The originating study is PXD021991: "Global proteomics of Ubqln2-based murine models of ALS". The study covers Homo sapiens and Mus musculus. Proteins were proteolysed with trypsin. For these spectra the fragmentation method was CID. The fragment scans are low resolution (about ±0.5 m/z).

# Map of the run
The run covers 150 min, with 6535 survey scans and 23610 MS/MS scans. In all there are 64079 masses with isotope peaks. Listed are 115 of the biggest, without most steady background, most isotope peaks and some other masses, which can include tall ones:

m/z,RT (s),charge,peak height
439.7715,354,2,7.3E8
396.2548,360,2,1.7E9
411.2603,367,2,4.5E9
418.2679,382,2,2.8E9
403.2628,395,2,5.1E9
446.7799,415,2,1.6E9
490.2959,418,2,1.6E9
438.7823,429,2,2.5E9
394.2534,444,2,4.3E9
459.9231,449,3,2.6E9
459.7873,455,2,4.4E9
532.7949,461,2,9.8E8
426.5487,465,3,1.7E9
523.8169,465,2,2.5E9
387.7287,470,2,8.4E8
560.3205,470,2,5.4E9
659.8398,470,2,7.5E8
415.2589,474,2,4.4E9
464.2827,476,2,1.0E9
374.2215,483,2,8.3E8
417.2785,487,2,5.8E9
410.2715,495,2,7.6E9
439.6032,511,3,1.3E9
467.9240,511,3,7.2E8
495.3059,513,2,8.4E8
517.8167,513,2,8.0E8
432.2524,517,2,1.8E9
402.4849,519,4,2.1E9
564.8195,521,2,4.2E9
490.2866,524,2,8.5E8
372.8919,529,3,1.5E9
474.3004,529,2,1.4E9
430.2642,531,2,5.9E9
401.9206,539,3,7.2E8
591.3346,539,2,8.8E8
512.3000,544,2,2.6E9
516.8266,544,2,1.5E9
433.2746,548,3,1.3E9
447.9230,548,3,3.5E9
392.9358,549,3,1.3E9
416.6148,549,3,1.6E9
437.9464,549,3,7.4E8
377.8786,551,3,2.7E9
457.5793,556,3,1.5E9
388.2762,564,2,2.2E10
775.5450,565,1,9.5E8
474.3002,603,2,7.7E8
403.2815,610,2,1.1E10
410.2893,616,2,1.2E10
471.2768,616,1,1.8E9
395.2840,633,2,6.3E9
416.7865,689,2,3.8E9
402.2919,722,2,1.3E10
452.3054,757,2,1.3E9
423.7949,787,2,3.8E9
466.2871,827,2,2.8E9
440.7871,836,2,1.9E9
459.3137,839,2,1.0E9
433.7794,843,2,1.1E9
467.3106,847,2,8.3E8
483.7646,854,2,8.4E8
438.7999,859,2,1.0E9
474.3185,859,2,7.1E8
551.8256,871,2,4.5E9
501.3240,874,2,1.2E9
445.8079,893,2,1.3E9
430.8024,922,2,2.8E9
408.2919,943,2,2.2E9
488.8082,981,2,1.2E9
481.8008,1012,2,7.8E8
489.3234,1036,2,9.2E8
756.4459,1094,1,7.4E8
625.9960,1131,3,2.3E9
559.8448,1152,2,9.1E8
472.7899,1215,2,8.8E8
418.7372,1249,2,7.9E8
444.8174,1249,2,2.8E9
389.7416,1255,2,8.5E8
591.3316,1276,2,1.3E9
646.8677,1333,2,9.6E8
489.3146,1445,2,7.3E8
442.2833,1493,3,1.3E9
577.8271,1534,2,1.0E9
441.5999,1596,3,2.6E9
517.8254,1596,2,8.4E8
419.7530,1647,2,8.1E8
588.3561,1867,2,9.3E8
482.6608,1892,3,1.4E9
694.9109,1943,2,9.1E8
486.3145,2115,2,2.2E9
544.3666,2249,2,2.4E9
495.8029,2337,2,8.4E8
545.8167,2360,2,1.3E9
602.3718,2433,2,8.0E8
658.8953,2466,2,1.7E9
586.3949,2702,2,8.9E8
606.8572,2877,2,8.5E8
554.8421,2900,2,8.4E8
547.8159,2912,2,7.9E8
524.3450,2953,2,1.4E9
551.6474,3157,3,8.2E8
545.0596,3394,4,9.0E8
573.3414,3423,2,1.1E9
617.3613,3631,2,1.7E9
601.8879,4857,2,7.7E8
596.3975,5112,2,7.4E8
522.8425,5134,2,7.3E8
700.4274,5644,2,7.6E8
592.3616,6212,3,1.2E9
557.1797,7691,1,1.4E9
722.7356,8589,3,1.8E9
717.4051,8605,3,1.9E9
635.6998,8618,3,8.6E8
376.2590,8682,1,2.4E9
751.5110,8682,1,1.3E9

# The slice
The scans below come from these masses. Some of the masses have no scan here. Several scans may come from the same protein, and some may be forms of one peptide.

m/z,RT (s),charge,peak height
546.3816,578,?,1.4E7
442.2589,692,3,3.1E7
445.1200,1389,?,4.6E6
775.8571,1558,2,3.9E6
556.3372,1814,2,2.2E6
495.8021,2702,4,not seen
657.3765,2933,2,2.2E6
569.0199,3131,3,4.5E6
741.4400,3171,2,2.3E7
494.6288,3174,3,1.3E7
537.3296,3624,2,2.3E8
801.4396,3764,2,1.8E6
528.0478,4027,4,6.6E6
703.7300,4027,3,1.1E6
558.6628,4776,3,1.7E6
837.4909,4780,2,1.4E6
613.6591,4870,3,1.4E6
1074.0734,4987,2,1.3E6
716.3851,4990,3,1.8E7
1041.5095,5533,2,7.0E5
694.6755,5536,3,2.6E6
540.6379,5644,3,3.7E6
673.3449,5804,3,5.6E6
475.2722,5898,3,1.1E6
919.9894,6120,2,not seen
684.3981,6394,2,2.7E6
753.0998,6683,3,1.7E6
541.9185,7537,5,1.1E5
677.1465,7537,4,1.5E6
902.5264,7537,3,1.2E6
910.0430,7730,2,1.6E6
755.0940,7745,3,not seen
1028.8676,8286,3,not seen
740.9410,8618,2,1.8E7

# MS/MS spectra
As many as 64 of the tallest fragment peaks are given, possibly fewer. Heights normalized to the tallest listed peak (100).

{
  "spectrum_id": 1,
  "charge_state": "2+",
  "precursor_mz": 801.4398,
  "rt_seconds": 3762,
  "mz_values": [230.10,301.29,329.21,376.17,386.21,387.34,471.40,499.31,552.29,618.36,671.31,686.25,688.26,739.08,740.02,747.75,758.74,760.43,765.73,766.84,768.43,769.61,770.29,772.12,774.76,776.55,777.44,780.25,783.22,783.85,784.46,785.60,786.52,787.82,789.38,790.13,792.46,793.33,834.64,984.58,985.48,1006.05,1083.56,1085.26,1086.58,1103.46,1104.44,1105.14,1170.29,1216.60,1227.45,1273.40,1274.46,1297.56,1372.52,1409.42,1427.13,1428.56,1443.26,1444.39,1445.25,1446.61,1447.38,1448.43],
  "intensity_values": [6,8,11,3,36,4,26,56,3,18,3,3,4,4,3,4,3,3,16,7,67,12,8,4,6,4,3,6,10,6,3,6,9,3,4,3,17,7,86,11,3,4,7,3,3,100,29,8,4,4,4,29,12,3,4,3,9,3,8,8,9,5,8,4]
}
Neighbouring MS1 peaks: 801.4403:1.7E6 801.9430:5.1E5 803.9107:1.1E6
Peptide: (tmt)-VGLPGDSEVSGSLR 99%
Interpreted peaks: 301.29 [a1], 329.21 [b1], 386.21 [b2], 387.34 [b2+i], 471.40 [a3], 499.31 [b3], 552.29 [y11^2], 618.36 [y6], 768.43 [b6], 769.61 [b6+i], 792.46 [parent-18^2], 834.64 [y8], 984.58 [b8], 985.48 [b8+i], 1083.56 [b9], 1086.58 [y11-17], 1103.46 [y11], 1104.44 [y11+i], 1216.60 [y12]

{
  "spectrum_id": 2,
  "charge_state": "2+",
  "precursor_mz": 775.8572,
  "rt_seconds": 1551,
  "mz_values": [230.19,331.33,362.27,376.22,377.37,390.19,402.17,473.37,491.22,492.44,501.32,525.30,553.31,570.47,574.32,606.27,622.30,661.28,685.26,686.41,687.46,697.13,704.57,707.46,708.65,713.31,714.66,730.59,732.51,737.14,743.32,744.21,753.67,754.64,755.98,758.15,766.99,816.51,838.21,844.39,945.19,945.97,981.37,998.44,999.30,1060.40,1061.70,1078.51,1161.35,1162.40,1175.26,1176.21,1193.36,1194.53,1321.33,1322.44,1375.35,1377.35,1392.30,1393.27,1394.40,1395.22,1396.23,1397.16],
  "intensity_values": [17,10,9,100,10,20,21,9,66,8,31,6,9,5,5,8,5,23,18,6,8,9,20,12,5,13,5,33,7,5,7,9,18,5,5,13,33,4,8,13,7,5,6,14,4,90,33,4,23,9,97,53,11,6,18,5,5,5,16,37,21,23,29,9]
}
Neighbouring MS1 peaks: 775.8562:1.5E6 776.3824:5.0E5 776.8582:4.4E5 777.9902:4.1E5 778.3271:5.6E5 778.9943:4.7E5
Peptide: (tmt)-C(cam)YC(cam)MTDDK(tmt) 99%
Interpreted peaks: 362.27 [a1], 376.22 [y1], 377.37 [y1+i], 390.19 [b1], 491.22 [y2], 525.30 [a2], 553.31 [b2], 606.27 [y3], 685.26 [a3], 707.46 [y4], 708.65 [y4+i], 713.31 [b3], 766.99 [parent-18^2], 844.39 [b4], 981.37 [y6-17], 998.44 [y6], 999.30 [y6+i], 1060.40 [b6], 1161.35 [y7], 1162.40 [y7+i], 1175.26 [b7], 1176.21 [b7+i]

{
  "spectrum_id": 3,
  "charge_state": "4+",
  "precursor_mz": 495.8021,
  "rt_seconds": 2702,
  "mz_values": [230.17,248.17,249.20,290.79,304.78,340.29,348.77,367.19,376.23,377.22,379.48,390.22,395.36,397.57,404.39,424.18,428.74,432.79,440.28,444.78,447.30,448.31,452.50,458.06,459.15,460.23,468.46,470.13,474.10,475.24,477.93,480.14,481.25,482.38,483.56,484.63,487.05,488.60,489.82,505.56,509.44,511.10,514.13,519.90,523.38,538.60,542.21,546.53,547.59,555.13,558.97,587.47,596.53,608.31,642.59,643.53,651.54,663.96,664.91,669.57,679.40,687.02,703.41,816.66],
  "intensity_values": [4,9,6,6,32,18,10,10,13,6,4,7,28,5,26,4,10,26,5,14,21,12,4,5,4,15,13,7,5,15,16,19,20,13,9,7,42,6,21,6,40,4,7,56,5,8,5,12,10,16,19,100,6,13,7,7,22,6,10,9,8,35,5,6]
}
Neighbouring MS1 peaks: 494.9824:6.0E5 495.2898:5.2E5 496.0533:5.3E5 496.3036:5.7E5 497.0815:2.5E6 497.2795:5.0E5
Peptide: unassigned

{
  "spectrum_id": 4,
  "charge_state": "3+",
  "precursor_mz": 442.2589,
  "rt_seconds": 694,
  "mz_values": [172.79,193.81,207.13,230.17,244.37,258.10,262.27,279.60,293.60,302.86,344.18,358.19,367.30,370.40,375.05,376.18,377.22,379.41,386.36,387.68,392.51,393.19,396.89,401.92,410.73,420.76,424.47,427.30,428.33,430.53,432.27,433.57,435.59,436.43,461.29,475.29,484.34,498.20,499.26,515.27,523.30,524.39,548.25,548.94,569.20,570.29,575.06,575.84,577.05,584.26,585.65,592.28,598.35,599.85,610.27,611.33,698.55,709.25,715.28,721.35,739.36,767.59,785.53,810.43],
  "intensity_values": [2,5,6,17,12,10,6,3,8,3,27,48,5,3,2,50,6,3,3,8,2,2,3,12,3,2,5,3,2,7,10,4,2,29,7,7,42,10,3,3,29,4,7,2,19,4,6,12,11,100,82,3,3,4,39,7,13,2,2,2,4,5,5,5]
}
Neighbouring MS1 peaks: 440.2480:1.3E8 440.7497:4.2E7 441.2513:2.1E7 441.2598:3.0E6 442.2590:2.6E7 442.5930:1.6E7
Peptide: (tmt)-REAESFK(tmt) 99%
Interpreted peaks: 258.10 [b2^2], 358.19 [a1 or b4^2], 376.18 [y1], 377.22 [y1+i], 401.92 [b5^2], 436.43 [parent-18^3], 498.20 [b2-17], 499.26 [b2-17+i], 515.27 [b2], 523.30 [y2], 524.39 [y2+i], 569.20 [b3-17], 570.29 [b3-17+i], 610.27 [y3], 611.33 [y3+i], 715.28 [b4], 739.36 [y4], 810.43 [y5]

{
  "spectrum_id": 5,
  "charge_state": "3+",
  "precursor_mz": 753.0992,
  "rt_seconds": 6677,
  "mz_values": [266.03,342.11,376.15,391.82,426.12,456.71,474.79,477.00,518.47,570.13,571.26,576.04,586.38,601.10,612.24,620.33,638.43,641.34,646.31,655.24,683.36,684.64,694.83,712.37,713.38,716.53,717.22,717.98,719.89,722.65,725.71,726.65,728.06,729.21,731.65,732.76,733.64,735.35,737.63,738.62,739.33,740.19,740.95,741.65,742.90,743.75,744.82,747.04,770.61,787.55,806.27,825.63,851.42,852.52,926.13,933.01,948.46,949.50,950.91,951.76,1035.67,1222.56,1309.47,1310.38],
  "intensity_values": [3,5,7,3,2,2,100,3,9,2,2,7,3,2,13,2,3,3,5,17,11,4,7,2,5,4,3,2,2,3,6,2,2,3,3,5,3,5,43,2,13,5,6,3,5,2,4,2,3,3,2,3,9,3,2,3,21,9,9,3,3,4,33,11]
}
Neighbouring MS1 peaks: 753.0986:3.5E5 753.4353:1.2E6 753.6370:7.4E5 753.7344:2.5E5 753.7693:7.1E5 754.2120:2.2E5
Peptide: (tmt)-ADIPLPEGEASPPAPPLK(tmt) 90%
Interpreted peaks: 342.11 [y4^2], 376.15 [y1], 474.79 [y7^2], 518.47 [y8^2], 586.38 [y3], 612.24 [b10^2], 655.24 [b11^2], 683.36 [y4], 739.33 [b5], 740.19 [b5+i], 851.42 [y6], 852.52 [y6+i], 948.46 [y7], 949.50 [y7+i], 1035.67 [y8], 1222.56 [b10], 1309.47 [b11], 1310.38 [b11+i]

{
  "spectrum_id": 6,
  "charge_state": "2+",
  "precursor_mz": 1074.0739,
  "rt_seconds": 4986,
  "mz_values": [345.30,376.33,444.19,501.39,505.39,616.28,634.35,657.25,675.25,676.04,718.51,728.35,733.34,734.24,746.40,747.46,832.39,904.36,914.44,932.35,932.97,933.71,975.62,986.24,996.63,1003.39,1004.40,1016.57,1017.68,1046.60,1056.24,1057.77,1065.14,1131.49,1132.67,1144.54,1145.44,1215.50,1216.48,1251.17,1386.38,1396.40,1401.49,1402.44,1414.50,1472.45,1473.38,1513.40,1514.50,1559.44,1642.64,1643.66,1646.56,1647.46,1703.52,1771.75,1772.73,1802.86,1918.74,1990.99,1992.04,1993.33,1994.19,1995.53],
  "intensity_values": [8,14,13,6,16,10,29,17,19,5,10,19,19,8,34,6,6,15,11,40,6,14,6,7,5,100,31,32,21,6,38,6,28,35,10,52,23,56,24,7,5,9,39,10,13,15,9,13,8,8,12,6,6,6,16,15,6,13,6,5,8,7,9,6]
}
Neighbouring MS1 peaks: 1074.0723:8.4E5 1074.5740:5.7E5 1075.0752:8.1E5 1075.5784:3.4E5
Peptide: (tmt)-DVGSSAWAAGPSVVEEK(tmt) 99%
Interpreted peaks: 345.30 [b1], 376.33 [y1], 444.19 [b2], 501.39 [b3], 505.39 [y2], 616.28 [y3-18], 634.35 [y3], 657.25 [b5-18], 675.25 [b5], 728.35 [b6-18], 733.34 [y4], 734.24 [y4+i], 746.40 [b6], 747.46 [b6+i], 832.39 [y5], 904.36 [a7], 914.44 [b7-18], 932.35 [b7], 1003.39 [b8], 1004.40 [b8+i], 1016.57 [y7], 1017.68 [y7+i], 1046.60 [a9], 1065.14 [parent-18^2], 1131.49 [b10], 1132.67 [b10+i], 1144.54 [y9], 1145.44 [y9+i], 1215.50 [y10], 1216.48 [y10+i], 1401.49 [y11], 1402.44 [y11+i], 1414.50 [b13], 1472.45 [y12], 1473.38 [y12+i], 1642.64 [b15], 1643.66 [b15+i], 1646.56 [y14], 1647.46 [y14+i], 1703.52 [y15], 1771.75 [b16], 1772.73 [b16+i], 1802.86 [y16]

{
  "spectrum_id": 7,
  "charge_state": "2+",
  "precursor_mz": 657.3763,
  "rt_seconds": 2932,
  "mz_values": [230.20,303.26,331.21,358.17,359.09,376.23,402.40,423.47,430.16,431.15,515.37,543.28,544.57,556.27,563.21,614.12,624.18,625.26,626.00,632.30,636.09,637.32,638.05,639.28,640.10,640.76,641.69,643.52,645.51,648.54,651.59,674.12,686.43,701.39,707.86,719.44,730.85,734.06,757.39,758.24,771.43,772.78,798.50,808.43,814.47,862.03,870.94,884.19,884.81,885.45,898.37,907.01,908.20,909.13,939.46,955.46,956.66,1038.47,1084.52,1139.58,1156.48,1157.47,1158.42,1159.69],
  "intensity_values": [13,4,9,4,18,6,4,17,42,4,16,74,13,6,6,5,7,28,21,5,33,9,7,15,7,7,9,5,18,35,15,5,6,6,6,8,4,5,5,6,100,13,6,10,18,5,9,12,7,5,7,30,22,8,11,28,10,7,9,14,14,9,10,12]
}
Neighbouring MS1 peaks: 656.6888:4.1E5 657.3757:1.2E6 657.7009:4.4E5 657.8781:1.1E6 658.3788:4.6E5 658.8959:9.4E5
Peptide: (tmt)-EALPPAMVTR 99%
Interpreted peaks: 331.21 [a1], 358.17 [y3-17], 359.09 [b1], 430.16 [b2], 431.15 [b2+i], 515.37 [a3], 543.28 [b3], 648.54 [parent-18^2], 719.44 [b5-18], 771.43 [y7], 808.43 [b6], 939.46 [b7], 955.46 [y9], 1038.47 [b8], 1139.58 [b9]

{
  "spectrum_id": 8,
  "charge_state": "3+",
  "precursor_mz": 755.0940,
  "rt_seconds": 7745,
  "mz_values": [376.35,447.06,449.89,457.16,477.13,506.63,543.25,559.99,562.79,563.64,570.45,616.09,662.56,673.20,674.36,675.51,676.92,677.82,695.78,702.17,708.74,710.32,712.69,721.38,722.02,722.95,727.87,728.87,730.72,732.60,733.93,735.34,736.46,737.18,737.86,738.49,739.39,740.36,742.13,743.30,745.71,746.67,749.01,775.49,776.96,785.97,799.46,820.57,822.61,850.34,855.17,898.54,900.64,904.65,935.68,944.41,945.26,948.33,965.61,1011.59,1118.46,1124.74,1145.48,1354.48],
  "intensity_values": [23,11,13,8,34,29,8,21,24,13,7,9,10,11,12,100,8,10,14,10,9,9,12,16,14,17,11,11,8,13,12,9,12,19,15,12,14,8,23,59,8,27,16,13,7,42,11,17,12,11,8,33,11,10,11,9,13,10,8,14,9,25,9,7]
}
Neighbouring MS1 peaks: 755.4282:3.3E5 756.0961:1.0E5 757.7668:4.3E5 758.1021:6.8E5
Peptide: (tmt)-SILNAAVLIDDSM(ox)PTTK(tmt) 99%
Interpreted peaks: 376.35 [y1], 477.13 [y2], 506.63 [b8^2], 543.25 [b3], 562.79 [b9^2], 570.45 [y8^2], 675.51 [y4], 677.82 [b11^2], 721.38 [b12^2], 785.97 [b13-18^2], 799.46 [b6], 822.61 [y5], 898.54 [b7], 935.68 [b16-18^2], 944.41 [b16^2], 1011.59 [b8], 1124.74 [b9]

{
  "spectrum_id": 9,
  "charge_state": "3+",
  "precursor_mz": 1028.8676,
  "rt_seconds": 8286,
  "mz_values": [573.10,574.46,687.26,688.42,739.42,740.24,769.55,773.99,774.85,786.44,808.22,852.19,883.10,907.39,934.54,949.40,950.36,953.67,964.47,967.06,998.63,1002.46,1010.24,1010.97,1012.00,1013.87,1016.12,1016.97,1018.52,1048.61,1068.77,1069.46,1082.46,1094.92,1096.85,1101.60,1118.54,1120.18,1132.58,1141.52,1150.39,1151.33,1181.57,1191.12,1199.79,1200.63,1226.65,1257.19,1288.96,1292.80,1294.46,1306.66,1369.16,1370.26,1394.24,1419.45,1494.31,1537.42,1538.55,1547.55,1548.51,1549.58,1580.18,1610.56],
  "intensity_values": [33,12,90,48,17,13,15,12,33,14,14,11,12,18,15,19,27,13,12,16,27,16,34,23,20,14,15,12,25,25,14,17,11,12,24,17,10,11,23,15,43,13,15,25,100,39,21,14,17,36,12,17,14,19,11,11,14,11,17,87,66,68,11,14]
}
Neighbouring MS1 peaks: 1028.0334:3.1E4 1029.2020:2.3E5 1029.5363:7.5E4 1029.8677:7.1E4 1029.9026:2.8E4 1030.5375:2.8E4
Peptide: (tmt)-LTYSIVGSQIQGAPASSFVYVNPEDGR 90%
Interpreted peaks: 573.10 [y5], 687.26 [y6], 688.42 [y6+i], 769.55 [y14^2], 774.85 [b13^2], 786.44 [y7], 949.40 [y8], 1010.24 [b18-18^2], 1048.61 [y9], 1068.77 [b19^2], 1150.39 [b20^2], 1199.79 [b21^2]

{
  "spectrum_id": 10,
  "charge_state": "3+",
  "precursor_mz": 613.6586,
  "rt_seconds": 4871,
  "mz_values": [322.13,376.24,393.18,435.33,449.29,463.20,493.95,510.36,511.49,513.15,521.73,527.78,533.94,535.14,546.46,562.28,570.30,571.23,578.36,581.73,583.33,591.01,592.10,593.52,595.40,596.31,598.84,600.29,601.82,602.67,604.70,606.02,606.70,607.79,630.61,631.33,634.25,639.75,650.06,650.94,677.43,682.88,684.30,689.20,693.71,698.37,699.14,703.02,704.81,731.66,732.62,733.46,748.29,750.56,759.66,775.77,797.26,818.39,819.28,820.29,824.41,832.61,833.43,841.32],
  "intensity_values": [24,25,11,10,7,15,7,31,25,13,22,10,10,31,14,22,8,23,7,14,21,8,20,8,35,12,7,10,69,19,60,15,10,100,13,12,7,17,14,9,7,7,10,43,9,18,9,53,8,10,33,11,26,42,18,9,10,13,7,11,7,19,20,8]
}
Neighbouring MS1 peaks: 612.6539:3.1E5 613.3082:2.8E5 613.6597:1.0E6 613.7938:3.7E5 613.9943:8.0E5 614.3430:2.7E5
Peptide: (tmt)-LGIGQSQEM(ox)NTLFR 99%
Interpreted peaks: 322.13 [y2], 435.33 [y3], 521.73 [b8^2], 527.78 [y8^2], 570.30 [b4], 571.23 [y9^2], 595.40 [b9^2], 607.79 [parent-18^3], 698.37 [b5], 703.02 [b11^2], 750.56 [b12-18^2], 759.66 [b12^2], 797.26 [y6]

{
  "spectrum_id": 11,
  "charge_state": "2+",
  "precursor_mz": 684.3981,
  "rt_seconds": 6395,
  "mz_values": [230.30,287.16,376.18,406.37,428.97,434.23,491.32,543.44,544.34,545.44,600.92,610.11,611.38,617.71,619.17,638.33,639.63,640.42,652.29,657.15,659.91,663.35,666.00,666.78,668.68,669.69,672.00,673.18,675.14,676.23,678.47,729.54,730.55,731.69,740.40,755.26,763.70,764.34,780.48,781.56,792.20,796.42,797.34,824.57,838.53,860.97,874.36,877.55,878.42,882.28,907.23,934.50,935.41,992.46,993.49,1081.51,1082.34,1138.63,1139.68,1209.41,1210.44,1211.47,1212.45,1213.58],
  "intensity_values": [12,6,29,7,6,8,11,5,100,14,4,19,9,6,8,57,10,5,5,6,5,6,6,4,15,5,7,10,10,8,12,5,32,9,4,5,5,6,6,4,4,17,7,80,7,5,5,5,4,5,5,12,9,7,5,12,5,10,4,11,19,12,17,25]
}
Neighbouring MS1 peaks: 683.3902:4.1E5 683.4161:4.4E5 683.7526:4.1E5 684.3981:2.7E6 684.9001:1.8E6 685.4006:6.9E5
Peptide: (tmt)-GFGFWPAK(tmt) 99%
Interpreted peaks: 287.16 [b1], 376.18 [y1], 406.37 [a2], 434.23 [b2], 491.32 [b3], 544.34 [y3], 545.44 [y3+i], 638.33 [b4], 675.14 [parent-18^2], 730.55 [y4], 731.69 [y4+i], 796.42 [a5], 824.57 [b5], 877.55 [y5], 934.50 [y6], 935.41 [y6+i], 992.46 [b7], 993.49 [b7+i], 1081.51 [y7], 1082.34 [y7+i]

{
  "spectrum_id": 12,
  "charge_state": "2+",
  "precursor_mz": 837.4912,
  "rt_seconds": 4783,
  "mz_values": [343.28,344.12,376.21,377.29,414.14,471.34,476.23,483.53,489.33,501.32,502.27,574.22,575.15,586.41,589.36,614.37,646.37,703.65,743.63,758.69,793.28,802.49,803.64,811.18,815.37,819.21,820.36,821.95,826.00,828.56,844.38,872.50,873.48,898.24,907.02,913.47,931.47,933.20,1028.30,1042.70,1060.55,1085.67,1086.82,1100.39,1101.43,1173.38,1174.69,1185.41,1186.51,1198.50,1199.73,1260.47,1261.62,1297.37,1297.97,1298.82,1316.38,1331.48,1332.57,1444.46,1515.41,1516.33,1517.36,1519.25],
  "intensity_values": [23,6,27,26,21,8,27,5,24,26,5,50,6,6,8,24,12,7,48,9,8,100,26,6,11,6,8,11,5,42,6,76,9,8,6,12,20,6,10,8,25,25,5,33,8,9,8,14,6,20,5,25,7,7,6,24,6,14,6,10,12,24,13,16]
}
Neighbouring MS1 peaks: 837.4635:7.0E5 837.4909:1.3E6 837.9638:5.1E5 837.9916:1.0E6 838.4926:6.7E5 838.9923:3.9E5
Peptide: (tmt)-LASIEEPSEIK(tmt) 99%
Interpreted peaks: 343.28 [b1], 376.21 [y1], 414.14 [b2], 471.34 [y2-18], 489.33 [y2], 501.32 [b3], 502.27 [b3+i], 586.41 [a4], 614.37 [b4], 802.49 [y5], 803.64 [y5+i], 828.56 [parent-18^2], 844.38 [a6], 872.50 [b6], 873.48 [b6+i], 913.47 [y6-18], 931.47 [y6], 1060.55 [y7], 1298.82 [b10]

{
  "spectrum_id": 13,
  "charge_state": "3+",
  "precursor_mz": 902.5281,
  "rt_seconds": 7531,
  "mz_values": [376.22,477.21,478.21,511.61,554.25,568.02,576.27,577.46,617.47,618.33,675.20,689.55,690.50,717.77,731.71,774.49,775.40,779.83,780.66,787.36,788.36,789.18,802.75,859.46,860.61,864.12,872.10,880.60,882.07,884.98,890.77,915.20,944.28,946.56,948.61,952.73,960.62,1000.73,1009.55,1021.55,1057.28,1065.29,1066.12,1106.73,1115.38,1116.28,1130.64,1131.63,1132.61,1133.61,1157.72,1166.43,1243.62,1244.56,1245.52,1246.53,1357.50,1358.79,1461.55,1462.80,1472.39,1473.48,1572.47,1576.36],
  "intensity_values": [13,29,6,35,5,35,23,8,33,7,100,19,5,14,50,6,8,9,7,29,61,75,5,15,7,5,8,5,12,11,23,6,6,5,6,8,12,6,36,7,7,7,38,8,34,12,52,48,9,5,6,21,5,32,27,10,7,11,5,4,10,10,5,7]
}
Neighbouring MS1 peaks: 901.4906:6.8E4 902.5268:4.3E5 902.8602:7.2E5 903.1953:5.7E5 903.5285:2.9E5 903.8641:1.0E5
Peptide: (tmt)-VVSNSAPHLVDINPSSGLLVTK(tmt) 99%
Interpreted peaks: 376.22 [y1], 477.21 [y2], 478.21 [y2+i], 511.61 [b8^2], 568.02 [b9^2], 576.27 [y3], 577.46 [y3+i], 617.47 [b10^2], 675.20 [b11^2], 689.55 [y4], 690.50 [y4+i], 731.71 [b12^2], 779.83 [b13-17^2 or b13-18^2], 787.36 [b6], 788.36 [b13^2], 859.46 [y6], 860.61 [y6+i], 880.60 [b15^2], 946.56 [y7], 1009.55 [b18^2], 1021.55 [b8], 1115.38 [b20^2], 1130.64 [y9], 1244.56 [y10], 1245.52 [y10+i]

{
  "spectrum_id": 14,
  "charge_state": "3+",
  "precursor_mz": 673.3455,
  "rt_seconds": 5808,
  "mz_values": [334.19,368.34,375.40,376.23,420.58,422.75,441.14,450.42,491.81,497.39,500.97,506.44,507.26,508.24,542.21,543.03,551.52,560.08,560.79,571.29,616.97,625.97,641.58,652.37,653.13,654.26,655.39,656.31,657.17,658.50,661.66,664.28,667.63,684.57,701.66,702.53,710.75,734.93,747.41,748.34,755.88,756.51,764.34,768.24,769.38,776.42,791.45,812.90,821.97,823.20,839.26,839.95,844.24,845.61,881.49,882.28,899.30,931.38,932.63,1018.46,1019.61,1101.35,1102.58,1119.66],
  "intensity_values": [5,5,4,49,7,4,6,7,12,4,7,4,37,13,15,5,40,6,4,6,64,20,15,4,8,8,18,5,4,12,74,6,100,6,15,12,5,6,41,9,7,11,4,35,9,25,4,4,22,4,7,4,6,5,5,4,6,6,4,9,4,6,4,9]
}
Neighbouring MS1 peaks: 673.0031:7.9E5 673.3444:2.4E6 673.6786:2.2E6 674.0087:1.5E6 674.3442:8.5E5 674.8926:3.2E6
Peptide: (tmt)-VIELC(cam)SSTMTC(cam)MK(tmt) 99%
Interpreted peaks: 376.23 [y1], 491.81 [y6-18^2], 507.26 [y2], 508.24 [y2+i], 551.52 [b8-18^2], 571.29 [b3], 616.97 [b9-18^2], 625.97 [b9^2], 684.57 [b4], 747.41 [b11-18^2], 756.51 [b11^2], 768.24 [y4], 769.38 [y4+i], 821.97 [b12^2], 899.30 [y5], 931.38 [b6], 1018.46 [b7], 1019.61 [b7+i], 1119.66 [b8]

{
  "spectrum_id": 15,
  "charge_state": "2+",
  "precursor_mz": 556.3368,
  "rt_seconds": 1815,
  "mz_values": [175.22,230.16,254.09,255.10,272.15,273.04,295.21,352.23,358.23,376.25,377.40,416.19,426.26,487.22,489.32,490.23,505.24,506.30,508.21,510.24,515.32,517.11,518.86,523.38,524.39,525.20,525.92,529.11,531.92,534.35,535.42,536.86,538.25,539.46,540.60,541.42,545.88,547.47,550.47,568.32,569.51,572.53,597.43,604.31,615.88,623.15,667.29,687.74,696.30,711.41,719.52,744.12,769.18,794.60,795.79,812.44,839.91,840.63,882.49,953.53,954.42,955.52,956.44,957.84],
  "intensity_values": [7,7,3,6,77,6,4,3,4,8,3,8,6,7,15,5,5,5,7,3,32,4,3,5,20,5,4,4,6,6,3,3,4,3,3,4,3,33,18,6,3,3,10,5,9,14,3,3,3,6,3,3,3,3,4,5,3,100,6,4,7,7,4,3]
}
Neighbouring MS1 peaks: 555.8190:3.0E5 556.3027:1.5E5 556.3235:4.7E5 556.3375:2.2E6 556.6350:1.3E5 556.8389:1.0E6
Peptide: (tmt)-SVVPVEPR 95%
Interpreted peaks: 175.22 [y1], 255.10 [y2-17], 272.15 [y2], 416.19 [b2], 515.32 [b3], 547.47 [parent-18^2], 597.43 [y5], 696.30 [y6], 711.41 [b5], 840.63 [b6]

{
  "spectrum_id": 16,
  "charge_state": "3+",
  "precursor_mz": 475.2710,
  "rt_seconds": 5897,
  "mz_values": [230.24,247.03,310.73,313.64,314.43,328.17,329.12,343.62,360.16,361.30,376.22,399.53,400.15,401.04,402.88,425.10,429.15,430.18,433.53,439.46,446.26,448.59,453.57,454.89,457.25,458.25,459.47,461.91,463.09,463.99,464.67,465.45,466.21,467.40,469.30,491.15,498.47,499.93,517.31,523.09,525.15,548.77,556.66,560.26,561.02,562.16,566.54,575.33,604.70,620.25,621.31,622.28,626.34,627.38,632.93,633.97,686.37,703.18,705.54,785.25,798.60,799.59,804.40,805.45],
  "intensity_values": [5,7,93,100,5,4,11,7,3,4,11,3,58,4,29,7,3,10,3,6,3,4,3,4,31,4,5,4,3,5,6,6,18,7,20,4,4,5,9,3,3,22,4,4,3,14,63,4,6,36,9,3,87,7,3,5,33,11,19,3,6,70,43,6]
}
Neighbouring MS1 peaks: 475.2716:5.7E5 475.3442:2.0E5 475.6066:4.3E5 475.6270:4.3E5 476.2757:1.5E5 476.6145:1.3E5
Peptide: not identified

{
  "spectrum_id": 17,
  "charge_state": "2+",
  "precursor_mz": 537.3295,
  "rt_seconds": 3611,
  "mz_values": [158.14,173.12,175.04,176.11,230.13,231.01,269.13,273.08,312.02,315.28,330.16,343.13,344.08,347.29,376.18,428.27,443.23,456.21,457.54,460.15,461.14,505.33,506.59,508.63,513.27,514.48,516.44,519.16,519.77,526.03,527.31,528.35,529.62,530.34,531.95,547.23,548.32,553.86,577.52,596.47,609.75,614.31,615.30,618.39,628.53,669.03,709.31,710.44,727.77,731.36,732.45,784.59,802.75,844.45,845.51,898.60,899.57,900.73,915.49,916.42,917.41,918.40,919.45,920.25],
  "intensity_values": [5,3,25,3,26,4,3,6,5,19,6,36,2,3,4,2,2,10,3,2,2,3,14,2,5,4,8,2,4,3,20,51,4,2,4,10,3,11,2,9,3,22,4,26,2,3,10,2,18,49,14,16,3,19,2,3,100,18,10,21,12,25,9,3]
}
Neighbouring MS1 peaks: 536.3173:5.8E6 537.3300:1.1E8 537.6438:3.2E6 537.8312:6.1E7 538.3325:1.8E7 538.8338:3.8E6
Peptide: (tmt)-ILASLGDR 99%
Interpreted peaks: 175.04 [y1], 273.08 [y2-17], 315.28 [a1], 330.16 [y3-17], 343.13 [b1], 347.29 [y3], 428.27 [a2], 443.23 [y4-17], 456.21 [b2], 460.15 [y4], 527.31 [b3], 528.35 [parent-18^2], 547.23 [y5], 548.32 [y5+i], 596.47 [b4-18], 614.31 [b4], 615.30 [b4+i], 618.39 [y6], 709.31 [b5-18], 731.36 [y7], 732.45 [y7+i], 784.59 [b6], 899.57 [b7], 900.73 [b7+i]

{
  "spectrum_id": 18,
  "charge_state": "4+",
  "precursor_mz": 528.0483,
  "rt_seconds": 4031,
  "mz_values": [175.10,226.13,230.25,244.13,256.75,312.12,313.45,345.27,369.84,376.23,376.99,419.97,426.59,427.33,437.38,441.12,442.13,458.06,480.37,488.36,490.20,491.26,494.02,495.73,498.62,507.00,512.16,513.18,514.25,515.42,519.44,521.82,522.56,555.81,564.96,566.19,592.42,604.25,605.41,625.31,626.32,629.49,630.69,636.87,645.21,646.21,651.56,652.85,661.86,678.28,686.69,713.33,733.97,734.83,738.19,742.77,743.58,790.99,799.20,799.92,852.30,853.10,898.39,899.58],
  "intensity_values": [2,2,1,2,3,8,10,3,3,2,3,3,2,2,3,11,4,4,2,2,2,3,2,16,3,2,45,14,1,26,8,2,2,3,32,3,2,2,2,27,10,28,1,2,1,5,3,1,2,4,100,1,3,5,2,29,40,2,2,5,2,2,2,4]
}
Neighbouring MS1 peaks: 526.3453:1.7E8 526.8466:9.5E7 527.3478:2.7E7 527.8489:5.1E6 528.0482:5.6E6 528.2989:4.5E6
Peptide: (tmt)-DK(tmt)PTEVENLLAEHR 99%
Interpreted peaks: 175.10 [y1], 256.75 [y4^2], 312.12 [y2], 313.45 [y5^2], 345.27 [b1], 369.84 [y6^2], 426.59 [y7^2], 441.12 [y3], 442.13 [y3+i], 491.26 [y8^2], 512.16 [y4], 513.18 [y4+i], 515.42 [b5^2], 564.96 [b6^2], 625.31 [y5], 626.32 [y5+i], 629.49 [b7^2], 686.69 [b8^2], 742.77 [b9^2], 899.58 [b12^2]

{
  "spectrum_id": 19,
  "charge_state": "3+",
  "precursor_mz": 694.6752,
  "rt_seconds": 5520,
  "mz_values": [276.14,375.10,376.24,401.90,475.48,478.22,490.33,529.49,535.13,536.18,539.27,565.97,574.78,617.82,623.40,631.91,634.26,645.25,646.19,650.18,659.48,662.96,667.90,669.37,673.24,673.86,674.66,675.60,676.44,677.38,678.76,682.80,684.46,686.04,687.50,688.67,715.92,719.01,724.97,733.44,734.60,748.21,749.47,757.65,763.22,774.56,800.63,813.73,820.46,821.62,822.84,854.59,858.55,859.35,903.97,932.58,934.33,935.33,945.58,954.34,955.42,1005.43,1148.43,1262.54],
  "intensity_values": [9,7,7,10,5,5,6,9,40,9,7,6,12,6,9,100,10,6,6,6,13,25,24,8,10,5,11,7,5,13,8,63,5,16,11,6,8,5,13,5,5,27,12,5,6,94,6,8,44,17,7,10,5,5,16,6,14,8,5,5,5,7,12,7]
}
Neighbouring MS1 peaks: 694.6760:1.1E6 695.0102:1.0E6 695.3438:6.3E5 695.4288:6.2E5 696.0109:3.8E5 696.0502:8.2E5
Peptide: (tmt)-TFGPTSPC(cam)AWNVC(cam)VTR 99%
Interpreted peaks: 276.14 [y2], 375.10 [y3], 478.22 [b2], 535.13 [y4 or b3], 539.27 [b8^2], 631.91 [y10^2], 634.26 [y5], 667.90 [b10^2], 715.92 [b11-18^2], 724.97 [b11^2], 733.44 [b5], 748.21 [y6], 774.56 [b12^2 or y13^2], 820.46 [b6], 821.62 [b6+i], 854.59 [b13^2], 903.97 [b14^2], 934.33 [y7], 935.33 [y7+i], 954.34 [b15^2], 1005.43 [y8], 1148.43 [b9], 1262.54 [y10]

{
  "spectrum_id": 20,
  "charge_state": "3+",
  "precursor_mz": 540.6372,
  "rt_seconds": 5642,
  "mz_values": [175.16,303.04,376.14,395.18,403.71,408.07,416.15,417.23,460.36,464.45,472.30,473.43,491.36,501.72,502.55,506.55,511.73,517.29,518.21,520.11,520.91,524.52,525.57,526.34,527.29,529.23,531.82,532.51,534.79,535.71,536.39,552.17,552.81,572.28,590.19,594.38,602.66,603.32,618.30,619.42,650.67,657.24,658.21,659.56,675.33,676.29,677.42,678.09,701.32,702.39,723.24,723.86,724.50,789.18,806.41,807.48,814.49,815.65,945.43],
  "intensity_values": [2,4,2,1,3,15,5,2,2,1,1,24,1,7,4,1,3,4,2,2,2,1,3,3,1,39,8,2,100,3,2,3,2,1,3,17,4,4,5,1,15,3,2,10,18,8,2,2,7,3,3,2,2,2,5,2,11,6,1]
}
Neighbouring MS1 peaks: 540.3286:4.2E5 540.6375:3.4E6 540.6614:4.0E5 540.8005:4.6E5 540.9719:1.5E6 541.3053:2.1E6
Peptide: (tmt)-TELGALMGTTLQR 99%
Interpreted peaks: 303.04 [y2], 403.71 [y7^2], 408.07 [b6^2], 416.15 [y3], 473.43 [b7^2], 501.72 [b8^2], 517.29 [y4], 518.21 [y4+i], 534.79 [parent-18^3], 552.17 [b9^2], 618.30 [y5], 619.42 [y5+i], 650.67 [b11-18^2 or b11-17^2], 659.56 [b11^2], 675.33 [y6], 676.29 [y6+i], 701.32 [b5], 702.39 [b5+i], 806.41 [y7], 807.48 [y7+i], 814.49 [b6], 815.65 [b6+i]

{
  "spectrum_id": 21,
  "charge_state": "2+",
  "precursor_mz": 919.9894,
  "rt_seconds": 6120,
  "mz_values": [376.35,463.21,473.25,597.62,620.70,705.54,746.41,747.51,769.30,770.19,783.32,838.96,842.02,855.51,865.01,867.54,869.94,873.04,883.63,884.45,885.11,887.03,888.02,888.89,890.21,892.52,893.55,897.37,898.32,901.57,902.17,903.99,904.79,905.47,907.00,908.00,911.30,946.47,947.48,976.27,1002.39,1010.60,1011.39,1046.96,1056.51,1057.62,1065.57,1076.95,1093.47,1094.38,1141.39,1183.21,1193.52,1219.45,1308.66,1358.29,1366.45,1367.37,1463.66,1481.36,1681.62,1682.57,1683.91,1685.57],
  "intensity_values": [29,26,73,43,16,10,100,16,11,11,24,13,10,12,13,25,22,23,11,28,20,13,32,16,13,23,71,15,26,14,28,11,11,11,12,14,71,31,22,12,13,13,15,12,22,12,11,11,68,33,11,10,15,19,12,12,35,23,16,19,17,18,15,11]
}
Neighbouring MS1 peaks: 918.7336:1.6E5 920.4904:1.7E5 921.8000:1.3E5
Peptide: (tmt)-QDFYYFPSVSK(tmt) 99%
Interpreted peaks: 376.35 [y1], 463.21 [y2], 473.25 [b2], 746.41 [y5], 747.51 [y5+i], 783.32 [b4], 893.55 [y6], 911.30 [parent-18^2], 946.47 [b5], 947.48 [b5+i], 1056.51 [y7], 1057.62 [y7+i], 1093.47 [b6], 1094.38 [b6+i], 1463.66 [b10]

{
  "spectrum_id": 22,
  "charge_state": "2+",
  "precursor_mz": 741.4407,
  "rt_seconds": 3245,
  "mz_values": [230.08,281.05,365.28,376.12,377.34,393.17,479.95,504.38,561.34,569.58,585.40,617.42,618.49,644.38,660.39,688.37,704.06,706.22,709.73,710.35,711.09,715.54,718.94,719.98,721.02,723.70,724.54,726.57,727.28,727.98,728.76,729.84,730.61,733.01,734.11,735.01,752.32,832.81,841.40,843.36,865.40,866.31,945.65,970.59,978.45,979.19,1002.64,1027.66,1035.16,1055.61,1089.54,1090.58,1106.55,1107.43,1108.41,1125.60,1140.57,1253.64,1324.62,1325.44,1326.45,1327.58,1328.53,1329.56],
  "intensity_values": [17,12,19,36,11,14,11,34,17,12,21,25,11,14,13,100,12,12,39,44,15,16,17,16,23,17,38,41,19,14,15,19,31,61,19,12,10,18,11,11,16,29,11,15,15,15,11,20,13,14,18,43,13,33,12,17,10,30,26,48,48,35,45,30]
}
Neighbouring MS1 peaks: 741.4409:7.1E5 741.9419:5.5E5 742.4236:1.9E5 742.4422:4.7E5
Peptide: (tmt)-YSGSQLLQK(tmt) 99%
Interpreted peaks: 365.28 [a1], 376.12 [y1], 393.17 [b1], 504.38 [y2], 617.42 [y3], 618.49 [y3+i], 730.61 [y4], 752.32 [b5], 865.40 [b6], 945.65 [y6], 978.45 [b7], 1002.64 [y7], 1089.54 [y8 or b8-17], 1106.55 [b8]

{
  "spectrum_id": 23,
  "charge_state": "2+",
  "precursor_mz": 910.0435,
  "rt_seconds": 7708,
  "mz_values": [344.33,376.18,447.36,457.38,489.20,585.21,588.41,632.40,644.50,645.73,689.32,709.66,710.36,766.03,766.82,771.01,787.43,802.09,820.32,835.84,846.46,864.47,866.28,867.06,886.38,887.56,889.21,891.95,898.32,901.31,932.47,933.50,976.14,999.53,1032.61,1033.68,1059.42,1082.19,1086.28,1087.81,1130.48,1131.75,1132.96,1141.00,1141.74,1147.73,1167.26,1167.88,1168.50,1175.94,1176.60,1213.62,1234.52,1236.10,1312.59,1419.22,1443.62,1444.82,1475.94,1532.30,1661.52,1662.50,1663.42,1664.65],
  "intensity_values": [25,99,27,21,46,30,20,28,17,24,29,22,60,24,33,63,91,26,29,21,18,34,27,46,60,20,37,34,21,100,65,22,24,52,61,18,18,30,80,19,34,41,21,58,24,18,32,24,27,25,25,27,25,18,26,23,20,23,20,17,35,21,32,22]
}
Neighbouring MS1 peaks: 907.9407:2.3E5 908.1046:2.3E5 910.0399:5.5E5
Peptide: (tmt)-NLQSDVLMTVIK(tmt) 99%
Interpreted peaks: 344.33 [b1], 376.18 [y1], 457.38 [b2], 489.20 [y2], 585.21 [b3], 588.41 [y3], 689.32 [y4], 787.43 [b5], 820.32 [y5], 886.38 [b6], 887.56 [b6+i], 901.31 [parent-18^2], 999.53 [b7], 1032.61 [y7], 1033.68 [y7+i], 1130.48 [b8], 1147.73 [y8], 1213.62 [b9-18], 1234.52 [y9], 1312.59 [b10-18], 1443.62 [b11], 1475.94 [y11]

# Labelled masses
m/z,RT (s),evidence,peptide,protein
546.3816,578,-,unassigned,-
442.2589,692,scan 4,(tmt)-REAESFK(tmt),Dnajc7
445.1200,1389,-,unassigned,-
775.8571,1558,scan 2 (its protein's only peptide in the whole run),(tmt)-C(cam)YC(cam)MTDDK(tmt),Ank1 (rests on one peptide)
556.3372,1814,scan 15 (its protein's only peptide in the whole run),(tmt)-SVVPVEPR,Zmym4 (rests on one peptide)
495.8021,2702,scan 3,unassigned,-
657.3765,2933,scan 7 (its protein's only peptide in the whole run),(tmt)-EALPPAMVTR,Meak7 (rests on one peptide)
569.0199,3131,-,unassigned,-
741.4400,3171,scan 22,(tmt)-YSGSQLLQK(tmt),Cacna2d3
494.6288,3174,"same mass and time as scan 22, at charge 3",(tmt)-YSGSQLLQK(tmt),Cacna2d3
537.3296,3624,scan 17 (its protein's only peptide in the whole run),(tmt)-ILASLGDR,Anks1b (rests on one peptide)
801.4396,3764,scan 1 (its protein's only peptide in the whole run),(tmt)-VGLPGDSEVSGSLR,Ccp110 (rests on one peptide)
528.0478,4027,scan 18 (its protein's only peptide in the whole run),(tmt)-DK(tmt)PTEVENLLAEHR,"6-phosphofructo-2-kinase/fructose-2,6-bisphosphatase 2 (Q8CDS6) (rests on one peptide)"
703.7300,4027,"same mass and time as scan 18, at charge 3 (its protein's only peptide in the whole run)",(tmt)-DK(tmt)PTEVENLLAEHR,"6-phosphofructo-2-kinase/fructose-2,6-bisphosphatase 2 (Q8CDS6) (rests on one peptide)"
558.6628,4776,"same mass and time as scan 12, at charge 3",(tmt)-LASIEEPSEIK(tmt),Sacs
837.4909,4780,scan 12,(tmt)-LASIEEPSEIK(tmt),Sacs
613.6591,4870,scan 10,(tmt)-LGIGQSQEM(ox)NTLFR,Larp1 (or a close relative)
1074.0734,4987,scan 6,(tmt)-DVGSSAWAAGPSVVEEK(tmt),Ppp6r2
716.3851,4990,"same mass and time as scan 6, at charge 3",(tmt)-DVGSSAWAAGPSVVEEK(tmt),Ppp6r2
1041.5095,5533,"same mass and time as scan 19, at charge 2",(tmt)-TFGPTSPC(cam)AWNVC(cam)VTR,Ppp6r2
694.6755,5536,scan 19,(tmt)-TFGPTSPC(cam)AWNVC(cam)VTR,Ppp6r2
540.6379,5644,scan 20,(tmt)-TELGALMGTTLQR,Usp4
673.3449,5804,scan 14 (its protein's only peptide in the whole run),(tmt)-VIELC(cam)SSTMTC(cam)MK(tmt),Chm (rests on one peptide)
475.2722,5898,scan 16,unassigned,-
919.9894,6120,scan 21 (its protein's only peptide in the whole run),(tmt)-QDFYYFPSVSK(tmt),Mpped1 (rests on one peptide)
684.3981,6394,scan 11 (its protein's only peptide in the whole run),(tmt)-GFGFWPAK(tmt),Zmynd11 (rests on one peptide)
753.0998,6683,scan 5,(tmt)-ADIPLPEGEASPPAPPLK(tmt),Atp6v0a2
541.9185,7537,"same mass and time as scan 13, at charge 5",(tmt)-VVSNSAPHLVDINPSSGLLVTK(tmt),Pcdh19
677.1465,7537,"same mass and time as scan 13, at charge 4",(tmt)-VVSNSAPHLVDINPSSGLLVTK(tmt),Pcdh19
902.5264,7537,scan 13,(tmt)-VVSNSAPHLVDINPSSGLLVTK(tmt),Pcdh19
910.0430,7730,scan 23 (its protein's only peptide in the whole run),(tmt)-NLQSDVLMTVIK(tmt),Dhx36 (rests on one peptide)
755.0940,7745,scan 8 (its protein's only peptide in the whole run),(tmt)-SILNAAVLIDDSM(ox)PTTK(tmt),Ubxn2b (rests on one peptide)
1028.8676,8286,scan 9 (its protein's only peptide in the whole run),(tmt)-LTYSIVGSQIQGAPASSFVYVNPEDGR,Pcdhgc5 (rests on one peptide)
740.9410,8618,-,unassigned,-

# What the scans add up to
- Scans 6 and 19: 2 peptides of Serine/threonine-protein phosphatase 6 regulatory subunit 2 (Ppp6r2, Q8R3Q2). These scans cover residues 708-724 and 766-781 of its 923 residues.